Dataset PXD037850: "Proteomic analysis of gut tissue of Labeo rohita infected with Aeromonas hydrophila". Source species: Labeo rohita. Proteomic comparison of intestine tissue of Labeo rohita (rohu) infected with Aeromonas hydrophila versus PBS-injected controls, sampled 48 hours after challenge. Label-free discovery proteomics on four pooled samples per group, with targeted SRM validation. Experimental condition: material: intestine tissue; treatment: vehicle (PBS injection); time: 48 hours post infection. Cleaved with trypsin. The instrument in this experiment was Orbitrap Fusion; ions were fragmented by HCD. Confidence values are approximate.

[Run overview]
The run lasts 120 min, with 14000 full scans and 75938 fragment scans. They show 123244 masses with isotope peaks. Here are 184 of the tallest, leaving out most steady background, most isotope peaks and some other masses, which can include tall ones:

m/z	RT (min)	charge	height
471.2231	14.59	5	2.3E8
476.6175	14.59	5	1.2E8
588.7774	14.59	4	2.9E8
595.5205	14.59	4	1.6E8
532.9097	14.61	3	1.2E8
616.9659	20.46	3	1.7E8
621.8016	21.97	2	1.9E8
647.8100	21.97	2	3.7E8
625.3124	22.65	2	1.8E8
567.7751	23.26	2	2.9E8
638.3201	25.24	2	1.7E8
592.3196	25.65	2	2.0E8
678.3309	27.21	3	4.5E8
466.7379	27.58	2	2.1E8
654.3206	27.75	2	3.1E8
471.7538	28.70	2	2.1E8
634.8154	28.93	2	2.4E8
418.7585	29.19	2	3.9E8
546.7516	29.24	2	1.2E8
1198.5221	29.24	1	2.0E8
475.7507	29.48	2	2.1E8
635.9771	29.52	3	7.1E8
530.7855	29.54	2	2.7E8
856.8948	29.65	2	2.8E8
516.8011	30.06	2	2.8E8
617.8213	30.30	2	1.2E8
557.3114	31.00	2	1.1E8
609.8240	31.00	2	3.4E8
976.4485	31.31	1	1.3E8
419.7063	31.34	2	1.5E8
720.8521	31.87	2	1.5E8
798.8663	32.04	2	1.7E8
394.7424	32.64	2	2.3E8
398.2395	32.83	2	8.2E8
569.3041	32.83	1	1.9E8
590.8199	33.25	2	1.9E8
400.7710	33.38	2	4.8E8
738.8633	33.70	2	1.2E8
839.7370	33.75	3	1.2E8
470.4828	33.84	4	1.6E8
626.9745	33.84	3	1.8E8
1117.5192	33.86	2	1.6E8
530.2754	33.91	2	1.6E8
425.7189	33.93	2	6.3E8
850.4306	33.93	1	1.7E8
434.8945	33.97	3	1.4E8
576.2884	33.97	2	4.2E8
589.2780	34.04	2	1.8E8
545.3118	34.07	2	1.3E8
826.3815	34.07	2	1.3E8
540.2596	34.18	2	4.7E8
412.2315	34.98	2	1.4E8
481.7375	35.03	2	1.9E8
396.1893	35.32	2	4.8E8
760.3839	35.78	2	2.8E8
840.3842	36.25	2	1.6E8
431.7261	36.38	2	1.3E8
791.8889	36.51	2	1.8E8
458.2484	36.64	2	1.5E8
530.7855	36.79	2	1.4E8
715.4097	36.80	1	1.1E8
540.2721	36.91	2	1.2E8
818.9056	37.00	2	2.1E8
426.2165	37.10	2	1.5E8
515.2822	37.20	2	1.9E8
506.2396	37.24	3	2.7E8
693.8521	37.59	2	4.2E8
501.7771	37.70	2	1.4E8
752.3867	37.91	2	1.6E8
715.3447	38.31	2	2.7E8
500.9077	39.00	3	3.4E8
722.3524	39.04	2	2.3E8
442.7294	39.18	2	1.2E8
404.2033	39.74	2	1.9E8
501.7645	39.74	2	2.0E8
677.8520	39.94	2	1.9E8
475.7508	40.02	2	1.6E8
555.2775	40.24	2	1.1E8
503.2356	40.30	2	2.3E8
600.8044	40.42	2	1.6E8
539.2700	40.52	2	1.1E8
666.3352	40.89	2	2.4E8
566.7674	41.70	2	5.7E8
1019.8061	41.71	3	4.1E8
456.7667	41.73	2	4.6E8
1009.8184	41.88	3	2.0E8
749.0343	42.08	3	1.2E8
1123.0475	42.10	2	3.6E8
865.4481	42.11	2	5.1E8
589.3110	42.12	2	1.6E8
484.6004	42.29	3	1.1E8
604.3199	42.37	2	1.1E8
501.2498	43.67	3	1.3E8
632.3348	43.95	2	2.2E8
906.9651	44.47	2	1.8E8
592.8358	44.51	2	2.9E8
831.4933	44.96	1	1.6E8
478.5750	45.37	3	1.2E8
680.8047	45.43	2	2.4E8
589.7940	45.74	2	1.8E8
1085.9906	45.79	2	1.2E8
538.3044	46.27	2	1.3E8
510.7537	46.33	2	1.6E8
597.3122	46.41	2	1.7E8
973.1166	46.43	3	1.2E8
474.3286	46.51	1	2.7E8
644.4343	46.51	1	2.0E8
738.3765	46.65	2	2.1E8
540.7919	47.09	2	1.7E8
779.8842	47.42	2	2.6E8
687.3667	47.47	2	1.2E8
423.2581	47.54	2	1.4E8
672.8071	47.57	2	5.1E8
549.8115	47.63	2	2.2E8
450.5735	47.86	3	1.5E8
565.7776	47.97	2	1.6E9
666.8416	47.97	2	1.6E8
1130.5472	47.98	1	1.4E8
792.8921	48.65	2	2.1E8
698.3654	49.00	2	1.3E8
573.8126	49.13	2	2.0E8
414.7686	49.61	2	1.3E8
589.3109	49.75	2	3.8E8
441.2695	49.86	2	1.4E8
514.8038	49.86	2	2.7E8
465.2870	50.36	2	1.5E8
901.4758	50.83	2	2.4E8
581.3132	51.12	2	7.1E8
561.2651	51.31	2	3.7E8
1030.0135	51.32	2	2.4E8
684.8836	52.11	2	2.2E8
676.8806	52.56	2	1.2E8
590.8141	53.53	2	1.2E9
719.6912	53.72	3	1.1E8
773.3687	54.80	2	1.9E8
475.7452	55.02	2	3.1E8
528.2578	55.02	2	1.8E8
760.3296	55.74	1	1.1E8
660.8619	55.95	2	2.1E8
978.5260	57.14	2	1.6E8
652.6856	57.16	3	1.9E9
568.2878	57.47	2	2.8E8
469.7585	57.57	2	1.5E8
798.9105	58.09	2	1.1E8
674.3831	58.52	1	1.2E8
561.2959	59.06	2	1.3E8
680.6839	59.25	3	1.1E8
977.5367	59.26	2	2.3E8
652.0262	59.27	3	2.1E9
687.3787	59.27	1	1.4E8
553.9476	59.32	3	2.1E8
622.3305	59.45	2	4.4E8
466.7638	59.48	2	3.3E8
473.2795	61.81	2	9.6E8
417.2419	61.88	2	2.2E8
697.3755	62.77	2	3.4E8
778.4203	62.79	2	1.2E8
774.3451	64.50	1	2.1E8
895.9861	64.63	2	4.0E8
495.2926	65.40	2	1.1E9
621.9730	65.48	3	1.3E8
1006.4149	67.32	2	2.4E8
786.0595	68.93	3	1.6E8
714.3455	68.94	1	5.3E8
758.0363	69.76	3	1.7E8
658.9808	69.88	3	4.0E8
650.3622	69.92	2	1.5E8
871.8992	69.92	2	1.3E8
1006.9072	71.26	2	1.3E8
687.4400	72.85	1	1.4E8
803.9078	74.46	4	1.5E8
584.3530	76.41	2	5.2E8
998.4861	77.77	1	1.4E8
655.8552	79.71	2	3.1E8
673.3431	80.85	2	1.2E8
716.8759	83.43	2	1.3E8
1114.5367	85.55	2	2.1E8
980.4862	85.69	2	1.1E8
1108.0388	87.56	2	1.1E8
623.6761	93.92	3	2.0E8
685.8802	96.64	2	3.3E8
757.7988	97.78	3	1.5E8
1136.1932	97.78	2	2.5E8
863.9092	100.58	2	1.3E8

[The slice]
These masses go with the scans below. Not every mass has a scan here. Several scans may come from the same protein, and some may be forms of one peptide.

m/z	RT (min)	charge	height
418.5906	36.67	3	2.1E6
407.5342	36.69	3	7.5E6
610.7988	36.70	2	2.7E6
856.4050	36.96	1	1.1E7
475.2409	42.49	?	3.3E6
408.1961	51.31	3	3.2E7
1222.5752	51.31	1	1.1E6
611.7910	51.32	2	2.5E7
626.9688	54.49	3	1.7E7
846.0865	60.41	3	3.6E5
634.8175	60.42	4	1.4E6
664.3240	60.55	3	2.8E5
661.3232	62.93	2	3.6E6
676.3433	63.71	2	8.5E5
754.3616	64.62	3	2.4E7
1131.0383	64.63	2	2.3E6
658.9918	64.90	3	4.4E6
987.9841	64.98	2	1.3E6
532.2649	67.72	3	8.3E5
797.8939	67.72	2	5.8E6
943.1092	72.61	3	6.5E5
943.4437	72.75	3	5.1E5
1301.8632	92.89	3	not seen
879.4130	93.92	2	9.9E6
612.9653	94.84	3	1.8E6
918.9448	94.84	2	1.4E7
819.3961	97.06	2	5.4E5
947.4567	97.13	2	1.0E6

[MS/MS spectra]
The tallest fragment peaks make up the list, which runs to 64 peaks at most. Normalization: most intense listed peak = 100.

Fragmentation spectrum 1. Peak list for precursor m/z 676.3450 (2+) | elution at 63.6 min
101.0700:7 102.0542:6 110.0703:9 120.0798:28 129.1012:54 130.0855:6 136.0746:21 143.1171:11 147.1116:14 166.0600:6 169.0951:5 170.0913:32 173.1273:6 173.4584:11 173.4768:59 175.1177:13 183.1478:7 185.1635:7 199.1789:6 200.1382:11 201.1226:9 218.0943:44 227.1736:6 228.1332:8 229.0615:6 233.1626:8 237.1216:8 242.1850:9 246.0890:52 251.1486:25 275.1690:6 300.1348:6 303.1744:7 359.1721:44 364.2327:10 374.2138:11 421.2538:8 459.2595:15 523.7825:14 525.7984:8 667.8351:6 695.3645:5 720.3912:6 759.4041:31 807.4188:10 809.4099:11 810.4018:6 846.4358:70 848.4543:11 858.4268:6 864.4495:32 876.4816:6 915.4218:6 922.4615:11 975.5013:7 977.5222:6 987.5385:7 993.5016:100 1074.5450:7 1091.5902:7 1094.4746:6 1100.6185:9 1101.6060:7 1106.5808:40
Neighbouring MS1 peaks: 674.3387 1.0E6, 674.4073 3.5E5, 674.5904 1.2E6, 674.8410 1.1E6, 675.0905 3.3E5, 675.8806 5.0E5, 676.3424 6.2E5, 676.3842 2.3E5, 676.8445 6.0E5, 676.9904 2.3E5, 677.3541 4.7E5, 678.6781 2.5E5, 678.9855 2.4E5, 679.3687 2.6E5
Assigned peaks: 175.1177 y1 +R, 303.1744 y3 +AG, 374.2138 y4 +A, 759.4041 y8, 846.4358 y9 +S, 993.5016 y10 +F, 1106.5808 y11 +L, 246.0890 b2 +NM, 359.1721 b3 +L, 975.5013 y10-H2O, 229.0615 b2-NH3, 218.0943 a2, 200.1382 internal NI-CO, 228.1332 internal NI, 120.0798 Imm-F
Match: NMLFSGTNIAAGR
Match confidence: 99%
Lower-ranked matches: n/a

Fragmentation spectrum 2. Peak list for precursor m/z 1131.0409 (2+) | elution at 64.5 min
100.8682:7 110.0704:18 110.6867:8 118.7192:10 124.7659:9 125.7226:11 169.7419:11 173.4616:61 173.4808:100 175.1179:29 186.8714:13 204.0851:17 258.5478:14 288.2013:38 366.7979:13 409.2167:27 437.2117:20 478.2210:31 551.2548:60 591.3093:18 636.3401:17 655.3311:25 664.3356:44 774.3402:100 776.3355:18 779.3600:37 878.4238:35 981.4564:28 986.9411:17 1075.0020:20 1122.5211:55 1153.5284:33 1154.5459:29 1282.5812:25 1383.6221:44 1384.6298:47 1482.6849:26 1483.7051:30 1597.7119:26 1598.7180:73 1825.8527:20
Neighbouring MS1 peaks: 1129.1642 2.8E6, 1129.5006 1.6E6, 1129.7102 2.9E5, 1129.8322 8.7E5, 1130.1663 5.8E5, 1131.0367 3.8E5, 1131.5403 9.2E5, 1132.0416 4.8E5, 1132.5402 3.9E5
Assigned peaks: 175.1179 y1 +R, 478.2210 y4 +SSE, 591.3093 y5 +I, 1153.5284 y10, 1282.5812 y11 +E, 1383.6221 y12 +T, 1482.6849 y13 +V, 1597.7119 y14 +D, 981.4564 y17++ +HNI, 437.2117 b4, 551.2548 b5 +N, 664.3356 b6 +I, 779.3600 b7 +D, 878.4238 b8 +V, 409.2167 a4, 636.3401 a6, 1122.5211 p-NH3++, 110.0704 Imm-H, 1384.6298 y12 isotope
Match: LGEHNIDVTEGTEQFISSER
Match confidence: 99%
Lower-ranked matches: n/a

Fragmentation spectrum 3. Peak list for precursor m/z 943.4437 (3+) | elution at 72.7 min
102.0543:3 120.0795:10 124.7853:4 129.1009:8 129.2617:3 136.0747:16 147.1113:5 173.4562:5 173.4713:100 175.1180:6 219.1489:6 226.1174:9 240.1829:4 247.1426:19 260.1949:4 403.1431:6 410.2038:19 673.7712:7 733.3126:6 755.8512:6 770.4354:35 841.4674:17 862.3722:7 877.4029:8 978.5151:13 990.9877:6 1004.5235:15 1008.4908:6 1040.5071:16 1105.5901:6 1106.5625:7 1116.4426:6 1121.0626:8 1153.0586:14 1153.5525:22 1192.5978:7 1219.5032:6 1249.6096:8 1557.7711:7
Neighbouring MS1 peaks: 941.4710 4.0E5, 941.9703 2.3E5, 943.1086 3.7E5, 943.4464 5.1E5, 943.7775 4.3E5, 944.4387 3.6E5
Assigned peaks: 147.1113 y1 +K, 260.1949 y2 +L, 770.4354 y7, 841.4674 y8 +A, 1004.5235 y9 +Y, 1105.5901 y10 +T, 1192.5978 y11 +S, 1249.6096 y12 +G, 403.1431 b4, 1116.4426 b10, 129.1009 y1-H2O, 673.7712 b12-H2O++, 102.0543 Imm-E, 120.0795 Imm-F, 136.0747 Imm-Y
Match: ADDTSC(cam)SLHEFTITGSTYAPEGQVLK selected as M+1
Match confidence: 90%
Lower-ranked matches: n/a

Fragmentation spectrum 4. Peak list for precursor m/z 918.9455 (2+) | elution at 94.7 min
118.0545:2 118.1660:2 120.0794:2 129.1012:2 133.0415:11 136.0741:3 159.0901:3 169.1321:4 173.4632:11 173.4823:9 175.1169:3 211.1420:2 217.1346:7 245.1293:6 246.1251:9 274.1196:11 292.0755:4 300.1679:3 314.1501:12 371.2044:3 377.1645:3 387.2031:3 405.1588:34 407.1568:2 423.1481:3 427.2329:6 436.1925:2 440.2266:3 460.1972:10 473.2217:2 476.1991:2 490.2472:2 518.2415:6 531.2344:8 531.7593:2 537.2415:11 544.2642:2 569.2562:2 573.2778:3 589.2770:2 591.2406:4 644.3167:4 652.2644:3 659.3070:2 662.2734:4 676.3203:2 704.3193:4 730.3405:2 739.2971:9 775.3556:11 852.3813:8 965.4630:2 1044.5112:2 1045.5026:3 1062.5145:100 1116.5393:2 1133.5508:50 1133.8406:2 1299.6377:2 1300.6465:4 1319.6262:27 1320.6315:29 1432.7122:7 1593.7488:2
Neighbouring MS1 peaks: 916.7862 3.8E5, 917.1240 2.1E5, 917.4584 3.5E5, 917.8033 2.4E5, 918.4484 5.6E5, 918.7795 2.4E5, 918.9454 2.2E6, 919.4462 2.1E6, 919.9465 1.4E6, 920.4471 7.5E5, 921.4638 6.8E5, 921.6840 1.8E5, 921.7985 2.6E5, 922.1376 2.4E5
Assigned peaks: 175.1169 y1 +R, 436.1925 y3 +TC(cam), 537.2415 y4 +T, 652.2644 y5 +D, 739.2971 y6 +S, 852.3813 y7 +L, 965.4630 y8 +I, 1062.5145 y9 +P, 531.7593 y9++, 1133.5508 y10 +A, 1319.6262 y11 +W, 1432.7122 y12 +L, 245.1293 b2 +LM, 405.1588 b3 +C(cam), 518.2415 b4 +L, 704.3193 b5 +W, 775.3556 b6 +A, 1044.5112 y9-H2O, 217.1346 a2, 377.1645 a3, 490.2472 a4, 676.3203 a5, 211.1420 internal PI, 246.1251 internal C(cam)L-CO, 274.1196 internal C(cam)L, 292.0755 internal MC(cam), 300.1679 internal LW, 371.2044 internal LWA, 460.1972 internal C(cam)LW, 531.2344 internal C(cam)LWA, 591.2406 internal MC(cam)LW, 133.0415 Imm-C(cam), 159.0901 Imm-W, 1320.6315 y11 isotope
Match: LMC(cam)LWAPILSDTTC(cam)R
Match confidence: 99%
Lower-ranked matches: n/a

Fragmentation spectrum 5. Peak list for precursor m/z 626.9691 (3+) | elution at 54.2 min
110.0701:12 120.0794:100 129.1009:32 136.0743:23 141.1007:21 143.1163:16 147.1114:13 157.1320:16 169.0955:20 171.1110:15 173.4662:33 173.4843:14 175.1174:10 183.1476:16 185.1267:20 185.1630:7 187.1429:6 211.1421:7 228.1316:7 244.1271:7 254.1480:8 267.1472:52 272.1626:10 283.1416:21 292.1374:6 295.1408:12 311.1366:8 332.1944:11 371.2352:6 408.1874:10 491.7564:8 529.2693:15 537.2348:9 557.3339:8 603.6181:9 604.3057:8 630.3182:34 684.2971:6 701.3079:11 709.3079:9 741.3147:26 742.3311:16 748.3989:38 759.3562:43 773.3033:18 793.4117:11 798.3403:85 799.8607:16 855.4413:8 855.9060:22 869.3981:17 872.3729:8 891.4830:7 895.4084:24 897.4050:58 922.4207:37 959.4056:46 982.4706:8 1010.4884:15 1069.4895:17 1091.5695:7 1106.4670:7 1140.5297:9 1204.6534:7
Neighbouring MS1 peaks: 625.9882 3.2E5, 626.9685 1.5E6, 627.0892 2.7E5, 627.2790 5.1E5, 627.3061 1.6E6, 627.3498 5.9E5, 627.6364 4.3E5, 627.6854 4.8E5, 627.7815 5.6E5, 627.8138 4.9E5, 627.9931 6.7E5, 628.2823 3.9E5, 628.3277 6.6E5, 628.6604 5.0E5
Assigned peaks: 147.1114 y1 +K, 408.1874 y3 +C(cam)T, 537.2348 y4 +E, 684.2971 y5 +F, 741.3147 y6 +G, 798.3403 y7 +G, 897.4050 y8 +V, 1010.4884 y9 +I, 742.3311 y13++, 855.9060 y15++ +LN, 169.0955 b2 +AP, 869.3981 b8, 982.4706 b9 +I, 129.1009 y1-H2O, 895.4084 y16-H2O++, 141.1007 a2, 120.0794 Imm-F
Match: APLNDDDKIVGGFEC(cam)TK
Match confidence: 99%
Lower-ranked matches: n/a

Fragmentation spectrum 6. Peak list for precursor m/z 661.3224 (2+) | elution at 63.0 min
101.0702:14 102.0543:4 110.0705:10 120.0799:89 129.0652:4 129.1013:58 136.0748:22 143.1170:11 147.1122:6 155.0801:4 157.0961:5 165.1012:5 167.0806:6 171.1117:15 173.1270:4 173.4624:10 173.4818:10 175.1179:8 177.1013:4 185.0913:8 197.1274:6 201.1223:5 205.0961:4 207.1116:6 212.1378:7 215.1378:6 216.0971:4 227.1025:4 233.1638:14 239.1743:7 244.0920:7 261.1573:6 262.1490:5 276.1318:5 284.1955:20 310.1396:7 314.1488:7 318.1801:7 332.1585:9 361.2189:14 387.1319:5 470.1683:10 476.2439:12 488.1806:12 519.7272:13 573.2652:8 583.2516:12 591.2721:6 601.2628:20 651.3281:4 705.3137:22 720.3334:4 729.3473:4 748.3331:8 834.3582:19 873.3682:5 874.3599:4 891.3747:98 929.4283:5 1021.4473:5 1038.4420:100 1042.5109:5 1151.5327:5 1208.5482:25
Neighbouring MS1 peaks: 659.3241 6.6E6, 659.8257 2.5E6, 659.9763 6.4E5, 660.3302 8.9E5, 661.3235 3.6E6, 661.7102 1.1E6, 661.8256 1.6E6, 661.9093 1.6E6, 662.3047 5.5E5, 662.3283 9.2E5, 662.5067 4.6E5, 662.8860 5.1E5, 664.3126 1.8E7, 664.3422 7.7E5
Assigned peaks: 175.1179 y1 +R, 262.1490 y2 +S, 361.2189 y3 +V, 476.2439 y4 +D, 591.2721 y5 +D, 705.3137 y6 +N, 834.3582 y7 +E, 891.3747 y8 +G, 1038.4420 y9 +F, 519.7272 y9++, 1151.5327 y10 +I, 1208.5482 y11 +G, 171.1117 b2 +IG, 284.1955 b3 +I, 573.2652 y5-H2O, 873.3682 y8-H2O, 143.1170 a2, 177.1013 internal FG-CO, 205.0961 internal FG, 216.0971 internal EN-CO, 233.1638 internal IF-CO, 244.0920 internal EN, 261.1573 internal IF, 318.1801 internal GIF, 102.0543 Imm-E, 120.0799 Imm-F
Match: IGIFGENDDVSR
Match confidence: 99%
Lower-ranked matches: n/a

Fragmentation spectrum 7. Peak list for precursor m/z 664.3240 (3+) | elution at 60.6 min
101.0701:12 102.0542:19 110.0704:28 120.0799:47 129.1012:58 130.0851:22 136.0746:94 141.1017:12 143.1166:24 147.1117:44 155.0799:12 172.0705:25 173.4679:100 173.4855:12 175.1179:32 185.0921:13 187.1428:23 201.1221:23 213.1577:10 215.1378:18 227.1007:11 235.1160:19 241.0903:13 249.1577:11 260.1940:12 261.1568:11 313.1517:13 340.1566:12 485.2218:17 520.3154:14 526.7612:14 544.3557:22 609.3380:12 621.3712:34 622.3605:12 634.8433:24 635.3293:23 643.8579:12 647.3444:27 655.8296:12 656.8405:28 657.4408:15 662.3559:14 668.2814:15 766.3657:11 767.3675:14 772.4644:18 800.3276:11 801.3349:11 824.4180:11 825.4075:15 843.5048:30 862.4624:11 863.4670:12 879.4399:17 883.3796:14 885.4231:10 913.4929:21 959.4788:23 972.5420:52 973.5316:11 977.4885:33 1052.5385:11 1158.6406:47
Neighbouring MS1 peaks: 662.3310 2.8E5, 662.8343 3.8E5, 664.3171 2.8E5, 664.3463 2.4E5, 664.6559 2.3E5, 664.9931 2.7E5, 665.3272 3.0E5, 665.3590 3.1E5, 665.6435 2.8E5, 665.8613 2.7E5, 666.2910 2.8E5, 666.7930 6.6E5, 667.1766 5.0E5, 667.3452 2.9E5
Assigned peaks: 147.1117 y1 +K, 260.1940 y2 +I, 187.1428 y3++ +L, 520.3154 y4 +M(ox), 862.4624 y7 +NDI, 977.4885 y8 +D, 235.1160 b2 +HP, 800.3276 b7, 129.1012 y1-H2O, 130.0851 y1-NH3, 913.4929 y8-CH4SO, 959.4788 y8-H2O, 668.2814 b6-H2O, 110.0704 Imm-H, 136.0746 Imm-Y, 801.3349 b7 isotope, 863.4670 y7 isotope
Match: HPSYNSNTLDNDIM(ox)LIK
Match confidence: 99%
Lower-ranked matches: n/a

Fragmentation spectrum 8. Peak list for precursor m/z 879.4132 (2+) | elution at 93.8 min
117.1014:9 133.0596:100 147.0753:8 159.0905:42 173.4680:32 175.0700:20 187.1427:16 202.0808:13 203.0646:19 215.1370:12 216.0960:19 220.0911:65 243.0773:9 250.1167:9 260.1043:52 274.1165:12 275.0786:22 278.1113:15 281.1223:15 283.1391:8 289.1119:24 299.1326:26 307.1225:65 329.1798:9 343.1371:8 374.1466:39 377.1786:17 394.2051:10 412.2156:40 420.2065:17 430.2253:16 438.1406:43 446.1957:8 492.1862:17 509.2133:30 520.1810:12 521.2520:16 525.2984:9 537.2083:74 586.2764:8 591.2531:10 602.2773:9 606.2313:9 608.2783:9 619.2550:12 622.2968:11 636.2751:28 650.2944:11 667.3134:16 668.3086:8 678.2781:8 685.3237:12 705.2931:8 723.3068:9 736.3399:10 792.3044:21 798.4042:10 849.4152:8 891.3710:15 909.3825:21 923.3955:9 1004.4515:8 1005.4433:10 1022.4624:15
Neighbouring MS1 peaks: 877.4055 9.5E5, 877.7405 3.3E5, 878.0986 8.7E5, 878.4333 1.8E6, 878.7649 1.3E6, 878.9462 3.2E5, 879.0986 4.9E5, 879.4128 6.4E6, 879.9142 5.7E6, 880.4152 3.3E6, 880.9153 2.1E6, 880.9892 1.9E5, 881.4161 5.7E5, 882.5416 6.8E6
Assigned peaks: 133.0596 y1 +N, 220.0911 y2 +S, 307.1225 y3 +S, 420.2065 y4 +I, 521.2520 y5 +T, 622.2968 y6 +T, 736.3399 y7 +N, 260.1043 b2 +VC(cam), 374.1466 b3 +N, 537.2083 b4 +Y, 636.2751 b5 +V, 723.3068 b6 +S, 909.3825 b7 +W, 1022.4624 b8 +I, 202.0808 y2-H2O, 203.0646 y2-NH3, 289.1119 y3-H2O, 520.1810 b4-NH3, 619.2550 b5-NH3, 705.2931 b6-H2O, 891.3710 b7-H2O, 1004.4515 b8-H2O, 1005.4433 b8-NH3, 509.2133 a4, 608.2783 a5, 147.0753 internal SS-CO, 175.0700 internal SS, 187.1427 internal TI-CO, 215.1370 internal TI, 216.0960 internal NT, 250.1167 internal NY-CO, 274.1165 internal SW, 275.0786 internal C(cam)N, 278.1113 internal NY, 329.1798 internal INT, 377.1786 internal NYV, 430.2253 internal INTT, 438.1406 internal C(cam)NY, 159.0905 Imm-W
Match: VC(cam)NYVSWINTTISSN
Match confidence: 99%
Lower-ranked matches: n/a

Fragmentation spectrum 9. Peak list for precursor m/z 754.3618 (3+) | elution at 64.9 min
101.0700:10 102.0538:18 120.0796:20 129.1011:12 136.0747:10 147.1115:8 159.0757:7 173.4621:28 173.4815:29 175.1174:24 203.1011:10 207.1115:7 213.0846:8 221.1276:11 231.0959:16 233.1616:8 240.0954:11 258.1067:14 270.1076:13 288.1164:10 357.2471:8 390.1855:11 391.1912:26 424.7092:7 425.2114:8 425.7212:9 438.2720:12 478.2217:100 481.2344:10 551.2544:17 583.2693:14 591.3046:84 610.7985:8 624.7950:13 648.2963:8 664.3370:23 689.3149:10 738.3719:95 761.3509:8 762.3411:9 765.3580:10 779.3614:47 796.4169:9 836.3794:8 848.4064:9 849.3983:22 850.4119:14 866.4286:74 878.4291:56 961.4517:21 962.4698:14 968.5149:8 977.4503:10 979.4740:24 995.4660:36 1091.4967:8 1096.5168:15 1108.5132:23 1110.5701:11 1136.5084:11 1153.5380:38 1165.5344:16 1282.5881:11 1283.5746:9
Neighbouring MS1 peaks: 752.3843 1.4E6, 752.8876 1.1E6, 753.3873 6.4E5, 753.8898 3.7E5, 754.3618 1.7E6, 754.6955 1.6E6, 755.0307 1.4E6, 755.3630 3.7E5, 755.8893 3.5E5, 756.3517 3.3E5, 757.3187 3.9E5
Same neutral mass as scan 2, in a different charge state and at about the same time. The peaks in common include scan 2's b6, b7, b8, y1, y4, y5, y10 and y11.
Assigned peaks: 175.1174 y1 +R, 391.1912 y3 +SE, 478.2217 y4 +S, 591.3046 y5 +I, 738.3719 y6 +F, 866.4286 y7 +Q, 995.4660 y8 +E, 1096.5168 y9 +T, 1153.5380 y10 +G, 1282.5881 y11 +E, 551.2544 b5, 664.3370 b6 +I, 779.3614 b7 +D, 390.1855 b7++, 878.4291 b8 +V, 979.4740 b9 +T, 1108.5132 b10 +E, 1165.5344 b11 +G, 583.2693 b11++, 762.3411 b14++ +TEQ, 849.3983 y7-NH3, 424.7092 y7-H2O++, 425.2114 y7-NH3++, 977.4503 y8-H2O, 1136.5084 y10-NH3, 761.3509 b7-H2O, 481.2344 b9-H2O++, 1091.4967 b10-NH3, 624.7950 b12-H2O++, 689.3149 b13-H2O++, 159.0757 internal GT, 203.1011 internal TE-CO, 213.0846 internal TE-H2O, 231.0959 internal TE, 240.0954 internal EQ-H2O, 258.1067 internal EQ, 270.1076 internal TEG-H2O, 288.1164 internal TEG, 101.0700 Imm-Q, 102.0538 Imm-E, 120.0796 Imm-F
Match: LGEHNIDVTEGTEQFISSER
Match confidence: 99%
Lower-ranked matches: n/a

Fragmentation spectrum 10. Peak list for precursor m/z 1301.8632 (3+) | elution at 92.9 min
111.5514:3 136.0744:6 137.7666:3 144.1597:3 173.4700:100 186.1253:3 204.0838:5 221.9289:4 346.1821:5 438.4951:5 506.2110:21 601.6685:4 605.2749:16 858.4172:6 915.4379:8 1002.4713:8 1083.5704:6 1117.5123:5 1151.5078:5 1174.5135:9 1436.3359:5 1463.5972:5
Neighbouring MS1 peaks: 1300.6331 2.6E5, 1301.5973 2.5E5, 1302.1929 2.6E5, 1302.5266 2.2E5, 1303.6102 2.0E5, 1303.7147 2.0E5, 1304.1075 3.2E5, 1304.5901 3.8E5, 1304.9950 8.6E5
Assigned peaks: 346.1821 y3 +NGR, 506.2110 y4 +C(cam), 605.2749 y5 +V, 858.4172 y8 +GPV, 915.4379 y9 +G, 1002.4713 y10 +S, 1117.5123 y11 +D, 1174.5135 y12 +G, 1151.5078 b11, 136.0744 Imm-Y
Match: SAYPGEITSNMFC(cam)AGFMEGGMDSC(cam)QGDSGGPVVC(cam)NGR selected as M+1
Match confidence: 90%
Lower-ranked matches: n/a

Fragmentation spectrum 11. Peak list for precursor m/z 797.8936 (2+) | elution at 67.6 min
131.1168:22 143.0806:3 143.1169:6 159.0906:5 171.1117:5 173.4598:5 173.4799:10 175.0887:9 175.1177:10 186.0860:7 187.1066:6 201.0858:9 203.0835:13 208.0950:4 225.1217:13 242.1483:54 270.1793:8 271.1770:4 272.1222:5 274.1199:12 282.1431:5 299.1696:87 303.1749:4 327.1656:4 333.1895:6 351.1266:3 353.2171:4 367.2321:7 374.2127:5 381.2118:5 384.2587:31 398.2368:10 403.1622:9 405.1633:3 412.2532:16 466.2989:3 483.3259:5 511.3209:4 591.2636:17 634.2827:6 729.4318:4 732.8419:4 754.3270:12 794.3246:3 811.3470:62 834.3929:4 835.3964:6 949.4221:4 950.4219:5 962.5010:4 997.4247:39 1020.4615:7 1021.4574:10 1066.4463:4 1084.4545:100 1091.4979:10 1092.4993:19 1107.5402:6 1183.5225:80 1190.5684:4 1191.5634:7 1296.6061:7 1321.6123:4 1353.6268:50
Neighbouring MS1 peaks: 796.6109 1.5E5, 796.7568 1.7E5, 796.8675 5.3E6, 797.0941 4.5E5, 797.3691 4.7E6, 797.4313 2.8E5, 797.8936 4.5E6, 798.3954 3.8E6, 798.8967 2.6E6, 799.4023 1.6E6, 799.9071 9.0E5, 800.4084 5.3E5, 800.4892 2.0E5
Assigned peaks: 175.1177 y1 +R, 303.1749 y2 +Q, 374.2127 y3 +A, 591.2636 y5 +GC(cam), 754.3270 y6 +Y, 811.3470 y7 +G, 997.4247 y8 +W, 1084.4545 y9 +S, 1183.5225 y10 +V, 1296.6061 y11 +I, 1353.6268 y12 +G, 242.1483 b2 +LQ, 299.1696 b3 +G, 412.2532 b4 +I, 511.3209 b5 +V, 794.3246 y7-NH3, 1066.4463 y9-H2O, 225.1217 b2-NH3, 282.1431 b3-NH3, 271.1770 a3, 384.2587 a4, 483.3259 a5, 143.1169 internal GI-CO, 171.1117 internal GI, 186.0860 internal QG, 187.1066 internal VS, 270.1793 internal GIV, 398.2368 internal QGIV, 159.0906 Imm-W
Match: LQGIVSWGYGC(cam)AQR
Match confidence: 99%
Lower-ranked matches: n/a
Looks chimeric with: MAAEVAADSLGDEWK/2 at m/z 796.87, with 203.0835 b2, 274.1199 b3, 333.1895 y2, 403.1622 b4, 634.2827 y5, 834.3929 y7, 949.4221 y8, 1020.4615 y9, 1091.4979 y10, 1190.5684 y11

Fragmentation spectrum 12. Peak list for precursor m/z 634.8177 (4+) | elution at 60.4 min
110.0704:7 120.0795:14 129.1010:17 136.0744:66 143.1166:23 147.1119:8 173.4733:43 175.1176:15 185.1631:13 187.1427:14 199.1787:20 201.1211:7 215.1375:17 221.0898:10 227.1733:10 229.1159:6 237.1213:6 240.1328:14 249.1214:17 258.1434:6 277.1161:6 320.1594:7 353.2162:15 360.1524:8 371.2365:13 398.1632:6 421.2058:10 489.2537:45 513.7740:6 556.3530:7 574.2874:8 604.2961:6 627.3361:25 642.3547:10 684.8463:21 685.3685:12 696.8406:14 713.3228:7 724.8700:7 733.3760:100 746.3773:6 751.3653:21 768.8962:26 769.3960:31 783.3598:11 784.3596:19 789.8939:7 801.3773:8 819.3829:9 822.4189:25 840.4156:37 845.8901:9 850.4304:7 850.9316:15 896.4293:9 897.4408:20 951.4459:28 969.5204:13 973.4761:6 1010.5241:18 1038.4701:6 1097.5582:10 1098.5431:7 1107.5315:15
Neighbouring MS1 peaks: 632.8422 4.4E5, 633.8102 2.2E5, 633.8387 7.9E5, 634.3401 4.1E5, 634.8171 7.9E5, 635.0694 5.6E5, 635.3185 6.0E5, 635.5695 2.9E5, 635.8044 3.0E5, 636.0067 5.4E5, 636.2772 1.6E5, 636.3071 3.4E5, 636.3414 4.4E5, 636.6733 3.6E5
Assigned peaks: 175.1176 y1 +R, 371.2365 y3 +PV, 556.3530 y5 +GK, 969.5204 y8 +FHE, 627.3361 y11++ +GQV, 684.8463 y12++ +D, 733.3760 y13++ +P, 489.2537 y13+++, 768.8962 y14++ +A, 850.4304 y15++ +Y, 277.1161 b2 +EF, 724.8700 y13-NH3++, 360.1524 b3-H2O, 574.2874 b5-H2O, 819.3829 b8-H2O, 249.1214 a2, 187.1427 internal TI-CO, 215.1375 internal TI, 398.1632 internal PDGQ, 110.0704 Imm-H, 120.0795 Imm-F, 136.0744 Imm-Y, 769.3960 y14++ isotope, 850.9316 y15++ isotope
Match: EFTITGSTYAPDGQVFHEGKPVR
Match confidence: 90%
Lower-ranked matches: n/a
Looks chimeric with: YGVEAFNDSLR/2 at m/z 635.81, with 221.0898 b2, 320.1594 b3, 751.3653 y6, 951.4459 y8, 1107.5315 y10

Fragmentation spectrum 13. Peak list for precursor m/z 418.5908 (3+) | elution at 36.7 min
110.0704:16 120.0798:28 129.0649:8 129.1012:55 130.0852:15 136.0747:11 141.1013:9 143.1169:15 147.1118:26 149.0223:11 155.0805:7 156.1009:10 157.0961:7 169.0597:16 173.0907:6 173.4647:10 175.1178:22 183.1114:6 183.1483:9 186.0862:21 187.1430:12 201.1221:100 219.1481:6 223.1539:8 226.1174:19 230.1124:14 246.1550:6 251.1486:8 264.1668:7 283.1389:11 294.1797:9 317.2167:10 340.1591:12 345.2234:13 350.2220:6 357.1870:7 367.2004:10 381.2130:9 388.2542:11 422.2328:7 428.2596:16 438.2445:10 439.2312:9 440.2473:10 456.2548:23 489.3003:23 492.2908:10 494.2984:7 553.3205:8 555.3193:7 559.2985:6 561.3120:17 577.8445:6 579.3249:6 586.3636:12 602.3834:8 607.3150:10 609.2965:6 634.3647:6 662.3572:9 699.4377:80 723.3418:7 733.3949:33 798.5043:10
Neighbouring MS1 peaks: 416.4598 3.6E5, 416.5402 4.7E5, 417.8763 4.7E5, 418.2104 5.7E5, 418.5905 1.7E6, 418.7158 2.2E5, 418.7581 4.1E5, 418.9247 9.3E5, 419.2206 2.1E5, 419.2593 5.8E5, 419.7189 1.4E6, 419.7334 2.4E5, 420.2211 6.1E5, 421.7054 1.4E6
Assigned peaks: 147.1118 y1 +K, 317.2167 y3 +GI, 388.2542 y4 +A, 489.3003 y5 +T, 602.3834 y6 +L, 699.4377 y7 +P, 350.2220 y7++, 798.5043 y8 +V, 577.8445 y12++, 157.0961 b2 +VG, 456.2548 b5 +GNK, 555.3193 b6 +V, 130.0852 y1-NH3, 438.2445 b5-H2O, 439.2312 b5-NH3, 634.3647 b7-H2O, 129.1012 a2, 428.2596 a5, 230.1124 internal TAG, 357.1870 internal GGNK, 440.2473 internal PLTAG
Match: VGGNKVPLTAGIK
Match confidence: 99%
Lower-ranked matches: n/a

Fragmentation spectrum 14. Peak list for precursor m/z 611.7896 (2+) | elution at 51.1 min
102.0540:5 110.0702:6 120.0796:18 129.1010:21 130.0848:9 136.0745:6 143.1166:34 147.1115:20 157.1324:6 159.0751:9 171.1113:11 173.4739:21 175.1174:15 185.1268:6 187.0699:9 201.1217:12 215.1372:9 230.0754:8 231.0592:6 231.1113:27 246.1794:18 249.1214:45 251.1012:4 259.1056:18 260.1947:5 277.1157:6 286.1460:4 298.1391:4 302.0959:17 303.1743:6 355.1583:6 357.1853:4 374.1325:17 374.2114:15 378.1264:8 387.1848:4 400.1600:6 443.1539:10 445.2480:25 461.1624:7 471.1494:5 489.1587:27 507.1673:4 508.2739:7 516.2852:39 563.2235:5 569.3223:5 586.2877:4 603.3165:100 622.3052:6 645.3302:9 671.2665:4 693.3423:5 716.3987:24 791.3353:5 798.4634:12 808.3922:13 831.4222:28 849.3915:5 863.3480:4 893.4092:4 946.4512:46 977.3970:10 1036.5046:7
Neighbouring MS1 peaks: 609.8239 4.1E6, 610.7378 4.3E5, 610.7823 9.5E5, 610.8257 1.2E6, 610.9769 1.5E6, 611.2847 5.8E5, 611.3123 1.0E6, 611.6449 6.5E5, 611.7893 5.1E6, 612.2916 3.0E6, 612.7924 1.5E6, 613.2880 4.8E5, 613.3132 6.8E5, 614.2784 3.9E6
Assigned peaks: 175.1174 y1 +R, 303.1743 y2 +Q, 374.2114 y3 +A, 445.2480 y4 +A, 516.2852 y5 +A, 603.3165 y6 +S, 716.3987 y7 +L, 831.4222 y8 +D, 946.4512 y9 +D, 277.1157 b2 +EF, 507.1673 b4 +DD, 286.1460 y2-NH3, 357.1853 y3-NH3, 586.2877 y6-NH3, 259.1056 b2-H2O, 374.1325 b3-H2O, 489.1587 b4-H2O, 102.0540 a1, 249.1214 a2, 159.0751 internal SA, 201.1217 internal LS, 231.0592 internal DD, 378.1264 internal FDD, 387.1848 internal DLSA, 120.0796 Imm-F
Match: EFDDLSAAAQR
Match confidence: 99%
Lower-ranked matches: n/a

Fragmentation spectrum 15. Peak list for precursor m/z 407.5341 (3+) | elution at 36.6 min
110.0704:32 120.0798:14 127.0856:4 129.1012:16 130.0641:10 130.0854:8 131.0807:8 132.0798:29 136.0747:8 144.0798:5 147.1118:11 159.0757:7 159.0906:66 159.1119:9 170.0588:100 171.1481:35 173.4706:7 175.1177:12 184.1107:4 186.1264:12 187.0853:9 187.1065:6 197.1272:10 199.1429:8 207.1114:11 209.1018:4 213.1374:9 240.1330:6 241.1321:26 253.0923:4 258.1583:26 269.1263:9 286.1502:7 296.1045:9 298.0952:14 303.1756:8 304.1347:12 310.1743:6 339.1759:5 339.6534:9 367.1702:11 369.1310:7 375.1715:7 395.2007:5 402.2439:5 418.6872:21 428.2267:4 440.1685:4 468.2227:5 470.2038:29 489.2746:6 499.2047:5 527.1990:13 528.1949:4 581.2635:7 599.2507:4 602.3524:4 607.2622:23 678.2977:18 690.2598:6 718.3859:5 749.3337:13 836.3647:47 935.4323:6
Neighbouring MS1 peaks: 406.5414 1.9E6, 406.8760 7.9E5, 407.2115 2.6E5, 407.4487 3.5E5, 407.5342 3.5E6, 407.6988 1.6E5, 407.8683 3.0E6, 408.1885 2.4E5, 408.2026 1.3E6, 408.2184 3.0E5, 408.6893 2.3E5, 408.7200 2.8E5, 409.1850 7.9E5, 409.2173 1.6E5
Assigned peaks: 147.1118 y1 +K, 310.1743 y2 +Y, 470.2038 y3 +C(cam), 607.2622 y4 +H, 304.1347 y4++, 678.2977 y5 +A, 339.6534 y5++, 749.3337 y6 +A, 375.1715 y6++, 836.3647 y7 +S, 418.6872 y7++, 935.4323 y8 +V, 468.2227 y8++, 286.1502 b2 +WV, 129.1012 y1-H2O, 130.0854 y1-NH3, 258.1583 a2, 131.0807 internal SA-CO, 159.0757 internal SA, 159.1119 internal VS-CO, 171.1481 internal VV-CO, 187.1065 internal VS, 199.1429 internal VV, 209.1018 internal AH, 298.0952 internal HC(cam), 367.1702 internal SAAH, 369.1310 internal AHC(cam), 440.1685 internal AAHC(cam), 110.0704 Imm-H, 136.0747 Imm-Y, 159.0906 Imm-W
Match: WVVSAAHC(cam)YK
Match confidence: 99%
Lower-ranked matches: n/a

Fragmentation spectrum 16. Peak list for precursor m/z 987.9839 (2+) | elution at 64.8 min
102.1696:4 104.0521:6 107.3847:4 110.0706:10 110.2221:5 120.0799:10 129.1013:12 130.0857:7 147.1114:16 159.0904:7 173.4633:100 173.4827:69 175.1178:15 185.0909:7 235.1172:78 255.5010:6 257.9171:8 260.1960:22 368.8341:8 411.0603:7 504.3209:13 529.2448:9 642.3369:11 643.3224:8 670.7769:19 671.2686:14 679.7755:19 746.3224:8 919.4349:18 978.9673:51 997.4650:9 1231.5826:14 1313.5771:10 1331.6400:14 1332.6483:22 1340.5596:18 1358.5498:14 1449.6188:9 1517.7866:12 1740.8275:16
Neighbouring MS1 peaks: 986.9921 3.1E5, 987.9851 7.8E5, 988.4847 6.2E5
Relative to scan 7, the neutral mass is about 16.00 Da lighter. Recurring here: that scan's b2, y1 and y2. Moved by the same mass: scan 7's y4 to 504.3209.
Assigned peaks: 147.1114 y1 +K, 260.1960 y2 +I, 504.3209 y4 +ML, 1740.8275 y15, 919.4349 y16++ +P, 235.1172 b2 +HP, 1358.5498 b12, 679.7755 b12++, 129.1013 y1-H2O, 130.0857 y1-NH3, 1340.5596 b12-H2O, 670.7769 b12-H2O++, 671.2686 b12-NH3++, 978.9673 p-H2O++, 185.0909 internal PS, 104.0521 Imm-M, 110.0706 Imm-H
Match: HPSYNSNTLDNDIMLIK
Match confidence: 90%
Lower-ranked matches: n/a

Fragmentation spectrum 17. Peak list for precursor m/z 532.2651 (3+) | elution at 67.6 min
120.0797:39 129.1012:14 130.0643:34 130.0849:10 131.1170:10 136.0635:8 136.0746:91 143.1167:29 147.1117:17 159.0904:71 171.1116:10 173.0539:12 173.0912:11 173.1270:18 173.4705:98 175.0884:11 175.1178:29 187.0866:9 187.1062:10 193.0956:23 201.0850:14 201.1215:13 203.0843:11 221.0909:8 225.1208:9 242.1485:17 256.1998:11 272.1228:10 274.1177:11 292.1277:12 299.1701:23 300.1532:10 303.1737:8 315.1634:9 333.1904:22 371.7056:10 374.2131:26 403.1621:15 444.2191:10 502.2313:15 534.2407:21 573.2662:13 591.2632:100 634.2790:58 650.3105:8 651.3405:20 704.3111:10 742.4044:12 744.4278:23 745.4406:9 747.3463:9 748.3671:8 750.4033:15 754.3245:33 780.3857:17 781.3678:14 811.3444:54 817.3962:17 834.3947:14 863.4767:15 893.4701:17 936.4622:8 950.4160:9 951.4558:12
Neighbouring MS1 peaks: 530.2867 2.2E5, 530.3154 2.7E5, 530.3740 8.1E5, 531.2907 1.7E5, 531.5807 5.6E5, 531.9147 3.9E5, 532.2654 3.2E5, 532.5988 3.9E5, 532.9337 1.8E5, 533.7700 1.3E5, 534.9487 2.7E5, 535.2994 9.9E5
The same neutral mass as scan 11, at another charge and at about the same time. The peaks in common include that scan's b2, b3, y1, y2, y3, y5, y6 and y7.
Assigned peaks: 175.1178 y1 +R, 303.1737 y2 +Q, 374.2131 y3 +A, 534.2407 y4 +C(cam), 591.2632 y5 +G, 754.3245 y6 +Y, 811.3444 y7 +G, 242.1485 b2 +LQ, 299.1701 b3 +G, 225.1208 b2-NH3, 136.0746 Imm-Y, 159.0904 Imm-W
Match: LQGIVSWGYGC(cam)AQR
Match confidence: 99%
Lower-ranked matches: n/a
Looks chimeric with: MAAEVAADSLGDEWK/3 at m/z 531.58, with 147.1117 y1, 203.0843 b2, 274.1177 b3, 333.1904 y2, 403.1621 b4, 502.2313 b5, 573.2662 b6, 634.2790 y5, 834.3947 y7

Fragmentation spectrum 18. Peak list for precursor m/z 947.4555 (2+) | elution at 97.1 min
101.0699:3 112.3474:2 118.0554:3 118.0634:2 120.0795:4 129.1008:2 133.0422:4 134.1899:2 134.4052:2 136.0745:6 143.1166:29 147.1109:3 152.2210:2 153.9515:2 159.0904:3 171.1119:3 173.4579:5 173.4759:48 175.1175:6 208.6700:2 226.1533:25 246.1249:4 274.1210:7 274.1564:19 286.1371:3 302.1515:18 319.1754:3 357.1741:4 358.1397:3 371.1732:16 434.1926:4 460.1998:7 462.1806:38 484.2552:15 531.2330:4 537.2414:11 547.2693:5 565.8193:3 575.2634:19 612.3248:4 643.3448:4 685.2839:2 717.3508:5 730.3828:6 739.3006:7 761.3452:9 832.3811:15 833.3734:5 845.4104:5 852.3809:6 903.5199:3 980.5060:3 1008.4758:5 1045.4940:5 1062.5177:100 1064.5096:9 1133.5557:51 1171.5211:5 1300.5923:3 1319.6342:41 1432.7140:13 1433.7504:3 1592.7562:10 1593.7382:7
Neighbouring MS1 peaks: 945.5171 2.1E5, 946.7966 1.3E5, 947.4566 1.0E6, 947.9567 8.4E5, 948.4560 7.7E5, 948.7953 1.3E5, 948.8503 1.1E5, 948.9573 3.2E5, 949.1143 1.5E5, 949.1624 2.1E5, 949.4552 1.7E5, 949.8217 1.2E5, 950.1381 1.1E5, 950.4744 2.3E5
Against scan 4, this peptide measures about 57.02 Da heavier. Shared peaks include scan 4's y1, y4, y6, y7, y9, y10, y11 and y12. Moved by the same mass: that scan's b2 to 302.1515, b3 to 462.1806, b4 to 575.2634, b5 to 761.3452, b6 to 832.3811.
Assigned peaks: 175.1175 y1 +R, 537.2414 y4 +TTC(cam), 739.3006 y6 +SD, 852.3809 y7 +L, 1062.5177 y9 +PI, 1133.5557 y10 +A, 1319.6342 y11 +W, 1432.7140 y12 +L, 1592.7562 y13 +C(cam), 171.1119 b1 +(cam)-L, 302.1515 b2 +M, 462.1806 b3 +C(cam), 575.2634 b4 +L, 761.3452 b5 +W, 832.3811 b6 +A, 1045.4940 y9-NH3, 143.1166 a1, 274.1564 a2, 547.2693 a4, 246.1249 internal C(cam)L-CO, 274.1210 internal C(cam)L, 460.1998 internal C(cam)LW, 531.2330 internal C(cam)LWA, 133.0422 Imm-C(cam), 159.0904 Imm-W
Match: (cam)-LMC(cam)LWAPILSDTTC(cam)R
Match confidence: 90%
Lower-ranked matches: n/a

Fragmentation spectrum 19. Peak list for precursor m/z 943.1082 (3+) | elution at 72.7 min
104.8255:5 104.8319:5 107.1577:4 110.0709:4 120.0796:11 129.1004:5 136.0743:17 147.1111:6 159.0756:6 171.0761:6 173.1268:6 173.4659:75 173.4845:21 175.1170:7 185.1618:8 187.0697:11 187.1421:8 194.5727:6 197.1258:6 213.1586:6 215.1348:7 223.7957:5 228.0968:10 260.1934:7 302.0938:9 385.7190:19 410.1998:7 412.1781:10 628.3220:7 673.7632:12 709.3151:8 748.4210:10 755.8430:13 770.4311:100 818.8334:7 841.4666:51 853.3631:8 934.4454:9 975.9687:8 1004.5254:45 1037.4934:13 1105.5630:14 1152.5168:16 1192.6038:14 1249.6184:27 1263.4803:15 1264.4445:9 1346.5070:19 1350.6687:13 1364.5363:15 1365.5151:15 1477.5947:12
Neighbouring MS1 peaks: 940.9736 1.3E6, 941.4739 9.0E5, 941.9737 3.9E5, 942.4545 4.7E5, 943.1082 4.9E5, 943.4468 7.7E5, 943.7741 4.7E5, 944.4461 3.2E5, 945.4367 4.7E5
Assigned peaks: 147.1111 y1 +K, 260.1934 y2 +L, 770.4311 y7, 385.7190 y7++, 841.4666 y8 +A, 1004.5254 y9 +Y, 1105.5630 y10 +T, 1192.6038 y11 +S, 1249.6184 y12 +G, 1350.6687 y13 +T, 187.0697 b2 +AD, 302.0938 b3 +D, 1263.4803 b11, 1364.5363 b12 +T, 1477.5947 b13 +I, 129.1004 y1-H2O, 1346.5070 b12-H2O, 673.7632 b12-H2O++, 159.0756 a2, 185.1618 internal VL-CO, 187.1421 internal TI-CO, 197.1258 internal TI-H2O, 213.1586 internal VL, 215.1348 internal TI, 412.1781 internal PEGQ, 110.0709 Imm-H, 120.0796 Imm-F, 136.0743 Imm-Y
Match: ADDTSC(cam)SLHEFTITGSTYAPEGQVLK
Match confidence: 90%
Lower-ranked matches: n/a

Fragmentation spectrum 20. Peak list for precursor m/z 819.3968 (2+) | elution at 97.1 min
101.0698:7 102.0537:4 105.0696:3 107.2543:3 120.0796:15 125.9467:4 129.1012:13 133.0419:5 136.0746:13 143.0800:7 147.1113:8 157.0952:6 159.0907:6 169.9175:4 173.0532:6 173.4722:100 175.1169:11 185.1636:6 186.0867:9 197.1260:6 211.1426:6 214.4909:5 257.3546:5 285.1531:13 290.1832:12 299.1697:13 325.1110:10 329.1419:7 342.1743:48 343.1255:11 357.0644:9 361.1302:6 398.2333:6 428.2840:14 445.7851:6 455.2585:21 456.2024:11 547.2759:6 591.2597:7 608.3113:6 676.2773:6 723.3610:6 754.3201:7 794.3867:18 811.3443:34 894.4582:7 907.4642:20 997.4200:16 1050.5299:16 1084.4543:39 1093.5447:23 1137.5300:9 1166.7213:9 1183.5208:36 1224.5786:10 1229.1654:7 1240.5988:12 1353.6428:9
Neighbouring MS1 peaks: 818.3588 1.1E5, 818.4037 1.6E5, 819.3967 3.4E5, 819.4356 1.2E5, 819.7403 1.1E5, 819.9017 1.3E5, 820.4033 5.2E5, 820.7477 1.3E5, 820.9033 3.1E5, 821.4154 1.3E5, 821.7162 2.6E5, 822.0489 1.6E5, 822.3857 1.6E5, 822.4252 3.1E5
Compared with scan 17, this peptide measures about 43.01 Da heavier. Shared peaks include scan 17's y1, y5, y6 and y7. Shifted by that mass: scan 17's b2 to 285.1531, b3 to 342.1743.
Assigned peaks: 175.1169 y1 +R, 591.2597 y5, 754.3201 y6 +Y, 811.3443 y7 +G, 997.4200 y8 +W, 1084.4543 y9 +S, 1183.5208 y10 +V, 1353.6428 y12 +GI, 157.0952 b1 +(carb)-L, 285.1531 b2 +Q, 342.1743 b3 +G, 455.2585 b4 +I, 129.1012 a1, 299.1697 internal QGI, 398.2333 internal QGIV, 101.0698 Imm-Q, 133.0419 Imm-C(cam), 136.0746 Imm-Y, 159.0907 Imm-W
Match: (carb)-LQGIVSWGYGC(cam)AQR
Match confidence: 90%
Lower-ranked matches: n/a

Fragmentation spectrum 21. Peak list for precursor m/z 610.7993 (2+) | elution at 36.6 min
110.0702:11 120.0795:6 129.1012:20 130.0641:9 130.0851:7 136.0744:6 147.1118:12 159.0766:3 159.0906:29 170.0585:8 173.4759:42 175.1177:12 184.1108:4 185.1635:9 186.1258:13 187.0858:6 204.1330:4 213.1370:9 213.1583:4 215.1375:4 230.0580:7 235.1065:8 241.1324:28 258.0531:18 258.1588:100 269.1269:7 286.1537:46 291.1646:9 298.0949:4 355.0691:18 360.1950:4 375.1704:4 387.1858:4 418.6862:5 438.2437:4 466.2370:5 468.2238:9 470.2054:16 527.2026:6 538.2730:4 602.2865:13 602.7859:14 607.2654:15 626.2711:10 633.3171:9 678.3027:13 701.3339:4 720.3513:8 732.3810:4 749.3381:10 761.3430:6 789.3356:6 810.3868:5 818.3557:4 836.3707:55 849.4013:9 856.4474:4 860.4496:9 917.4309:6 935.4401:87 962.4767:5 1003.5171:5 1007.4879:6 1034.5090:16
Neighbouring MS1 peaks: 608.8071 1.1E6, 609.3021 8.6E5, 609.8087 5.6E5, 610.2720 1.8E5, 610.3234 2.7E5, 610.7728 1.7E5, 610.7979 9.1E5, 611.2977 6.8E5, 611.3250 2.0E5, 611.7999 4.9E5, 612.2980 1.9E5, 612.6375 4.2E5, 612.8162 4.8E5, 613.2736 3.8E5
The same neutral mass as scan 15, in a different charge state and at about the same time. The peaks in common include that scan's y4, y5, y6, y6++, y7, y7++, y8 and y8++.
Assigned peaks: 147.1118 y1 +K, 470.2054 y3 +C(cam)Y, 607.2654 y4 +H, 678.3027 y5 +A, 749.3381 y6 +A, 375.1704 y6++, 836.3707 y7 +S, 418.6862 y7++, 935.4401 y8 +V, 468.2238 y8++, 1034.5090 y9 +V, 286.1537 b2 +WV, 129.1012 y1-H2O, 130.0851 y1-NH3, 818.3557 y7-H2O, 917.4309 y8-H2O, 258.1588 a2, 602.2865 p-NH3++, 159.0766 internal SA, 298.0949 internal HC(cam), 110.0702 Imm-H, 136.0744 Imm-Y, 159.0906 Imm-W, 602.7859 p-NH3++ isotope
Match: WVVSAAHC(cam)YK
Match confidence: 99%
Lower-ranked matches: n/a

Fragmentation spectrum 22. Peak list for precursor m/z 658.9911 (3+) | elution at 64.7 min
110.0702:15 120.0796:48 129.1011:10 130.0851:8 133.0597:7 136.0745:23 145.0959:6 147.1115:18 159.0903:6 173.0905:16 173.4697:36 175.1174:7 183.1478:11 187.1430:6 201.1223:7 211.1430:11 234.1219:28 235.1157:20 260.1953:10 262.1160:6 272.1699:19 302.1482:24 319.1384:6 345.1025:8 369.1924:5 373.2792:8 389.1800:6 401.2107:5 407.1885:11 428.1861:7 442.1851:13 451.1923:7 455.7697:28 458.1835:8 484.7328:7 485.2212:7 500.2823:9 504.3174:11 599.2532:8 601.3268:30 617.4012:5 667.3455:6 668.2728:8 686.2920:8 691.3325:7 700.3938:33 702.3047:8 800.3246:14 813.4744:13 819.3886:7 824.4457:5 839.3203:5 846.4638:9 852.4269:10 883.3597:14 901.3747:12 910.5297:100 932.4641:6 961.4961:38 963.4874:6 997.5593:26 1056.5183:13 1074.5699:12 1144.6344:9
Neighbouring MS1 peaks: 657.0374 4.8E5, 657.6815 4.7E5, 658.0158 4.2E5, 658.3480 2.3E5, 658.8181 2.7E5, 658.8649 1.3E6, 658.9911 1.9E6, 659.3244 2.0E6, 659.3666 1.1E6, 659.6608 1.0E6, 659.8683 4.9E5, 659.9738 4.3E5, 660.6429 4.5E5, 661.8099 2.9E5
Same neutral mass as scan 16, in a different charge state and at about the same time. Shared peaks include that scan's b2, y1, y2 and y4.
Assigned peaks: 147.1115 y1 +K, 260.1953 y2 +I, 373.2792 y3 +L, 187.1430 y3++, 504.3174 y4 +M, 617.4012 y5 +I, 846.4638 y7 +ND, 961.4961 y8 +D, 1074.5699 y9 +L, 235.1157 b2 +HP, 599.2532 b5 +SYN, 686.2920 b6 +S, 800.3246 b7 +N, 901.3747 b8 +T, 451.1923 b8++, 129.1011 y1-H2O, 130.0851 y1-NH3, 668.2728 b6-H2O, 883.3597 b8-H2O, 442.1851 b8-H2O++, 345.1025 internal DND, 458.1835 internal LDND, 110.0702 Imm-H, 136.0745 Imm-Y
Match: HPSYNSNTLDNDIMLIK
Match confidence: 99%
Lower-ranked matches: n/a

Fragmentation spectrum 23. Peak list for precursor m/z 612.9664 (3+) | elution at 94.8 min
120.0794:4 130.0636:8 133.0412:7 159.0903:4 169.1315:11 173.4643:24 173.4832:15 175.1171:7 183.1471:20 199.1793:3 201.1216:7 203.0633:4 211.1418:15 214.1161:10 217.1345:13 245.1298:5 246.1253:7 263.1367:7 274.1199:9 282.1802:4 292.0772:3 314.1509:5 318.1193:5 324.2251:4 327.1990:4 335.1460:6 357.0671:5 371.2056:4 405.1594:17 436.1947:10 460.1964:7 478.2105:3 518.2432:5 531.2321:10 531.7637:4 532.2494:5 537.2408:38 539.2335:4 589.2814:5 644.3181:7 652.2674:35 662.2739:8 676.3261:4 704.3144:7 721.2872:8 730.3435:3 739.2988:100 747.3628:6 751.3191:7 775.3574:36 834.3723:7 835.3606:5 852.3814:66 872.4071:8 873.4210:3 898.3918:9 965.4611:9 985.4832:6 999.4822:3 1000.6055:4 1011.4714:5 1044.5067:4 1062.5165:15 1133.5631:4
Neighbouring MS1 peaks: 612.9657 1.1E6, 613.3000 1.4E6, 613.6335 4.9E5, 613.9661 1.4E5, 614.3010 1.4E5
Same neutral mass as scan 4, at another charge and at about the same time. The peaks in common include scan 4's y4, y5, y6, y7, y8, y9, y9++ and y10.
Assigned peaks: 175.1171 y1 +R, 335.1460 y2 +C(cam), 436.1947 y3 +T, 537.2408 y4 +T, 652.2674 y5 +D, 739.2988 y6 +S, 852.3814 y7 +L, 965.4611 y8 +I, 1062.5165 y9 +P, 531.7637 y9++, 1133.5631 y10 +A, 245.1298 b2 +LM, 405.1594 b3 +C(cam), 518.2432 b4 +L, 704.3144 b5 +W, 775.3574 b6 +A, 872.4071 b7 +P, 985.4832 b8 +I, 318.1193 y2-NH3, 721.2872 y6-H2O, 834.3723 y7-H2O, 835.3606 y7-NH3, 1044.5067 y9-H2O, 217.1345 a2, 676.3261 a5, 747.3628 a6, 183.1471 internal PI-CO, 201.1216 internal LS, 203.0633 internal SD, 211.1418 internal PI, 246.1253 internal C(cam)L-CO, 274.1199 internal C(cam)L, 282.1802 internal API, 292.0772 internal MC(cam), 324.2251 internal PIL, 371.2056 internal LWA, 460.1964 internal C(cam)LW, 531.2321 internal C(cam)LWA, 133.0412 Imm-C(cam), 159.0903 Imm-W
Match: LMC(cam)LWAPILSDTTC(cam)R
Match confidence: 99%
Lower-ranked matches: n/a

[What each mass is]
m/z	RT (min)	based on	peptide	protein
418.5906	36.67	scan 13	VGGNKVPLTAGIK	Calcium-transporting ATPase (A0A498NKL7)
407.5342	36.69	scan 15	WVVSAAHC(cam)YK	trypsin (A0ABQ8LX86)
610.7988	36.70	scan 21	WVVSAAHC(cam)YK	trypsin (A0ABQ8LX86)
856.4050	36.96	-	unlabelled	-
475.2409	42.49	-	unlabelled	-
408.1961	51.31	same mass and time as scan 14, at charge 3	EFDDLSAAAQR	Calcium-transporting ATPase (A0A498NKL7)
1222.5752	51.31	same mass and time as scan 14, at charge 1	EFDDLSAAAQR	Calcium-transporting ATPase (A0A498NKL7)
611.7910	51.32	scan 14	EFDDLSAAAQR	Calcium-transporting ATPase (A0A498NKL7)
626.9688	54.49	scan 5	APLNDDDKIVGGFEC(cam)TK	trypsin (A0ABQ8LX86)
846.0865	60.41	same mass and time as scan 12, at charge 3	EFTITGSTYAPDGQVFHEGKPVR	Calcium-transporting ATPase (A0A498NKL7)
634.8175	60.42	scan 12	EFTITGSTYAPDGQVFHEGKPVR	Calcium-transporting ATPase (A0A498NKL7)
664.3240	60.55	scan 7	HPSYNSNTLDNDIM(ox)LIK	trypsin (A0ABQ8LX86)
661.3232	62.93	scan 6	IGIFGENDDVSR	Calcium-transporting ATPase (A0A498NKL7)
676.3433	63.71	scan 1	NMLFSGTNIAAGR	a variant or close relative of Calcium-transporting ATPase (A0A498NKL7)
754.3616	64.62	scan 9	LGEHNIDVTEGTEQFISSER	trypsin (A0ABQ8LX86)
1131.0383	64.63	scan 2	LGEHNIDVTEGTEQFISSER	trypsin (A0ABQ8LX86)
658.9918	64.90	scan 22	HPSYNSNTLDNDIMLIK	trypsin (A0ABQ8LX86)
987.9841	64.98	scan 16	HPSYNSNTLDNDIMLIK	trypsin (A0ABQ8LX86)
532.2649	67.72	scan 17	LQGIVSWGYGC(cam)AQR	trypsin (A0ABQ8LX86)
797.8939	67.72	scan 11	LQGIVSWGYGC(cam)AQR	trypsin (A0ABQ8LX86)
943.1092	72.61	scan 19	ADDTSC(cam)SLHEFTITGSTYAPEGQVLK	a variant or close relative of Calcium-transporting ATPase (A0A498NKL7)
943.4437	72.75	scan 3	ADDTSC(cam)SLHEFTITGSTYAPEGQVLK selected as M+1	a variant or close relative of Calcium-transporting ATPase (A0A498NKL7)
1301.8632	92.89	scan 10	SAYPGEITSNMFC(cam)AGFMEGGMDSC(cam)QGDSGGPVVC(cam)NGR selected as M+1	a variant or close relative of trypsin (A0ABQ8LX86)
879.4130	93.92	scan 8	VC(cam)NYVSWINTTISSN	trypsin (A0ABQ8LX86)
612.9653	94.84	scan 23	LMC(cam)LWAPILSDTTC(cam)R	trypsin (A0ABQ8LX86)
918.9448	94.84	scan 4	LMC(cam)LWAPILSDTTC(cam)R	trypsin (A0ABQ8LX86)
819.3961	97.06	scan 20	(carb)-LQGIVSWGYGC(cam)AQR	trypsin (A0ABQ8LX86)
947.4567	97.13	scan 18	(cam)-LMC(cam)LWAPILSDTTC(cam)R	trypsin (A0ABQ8LX86)

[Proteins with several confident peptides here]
- Scans 1, 3, 6, 12, 13, 14 and 19: 6 peptides of Calcium-transporting ATPase (ROHU_016228, A0A498NKL7) or of its close relatives.
- Scans 2, 4, 5, 7, 8, 9, 10, 11, 15, 16, 17, 18, 20, 21, 22 and 23: 8 peptides of trypsin (H4Q32_017606, A0ABQ8LX86) or of its close relatives.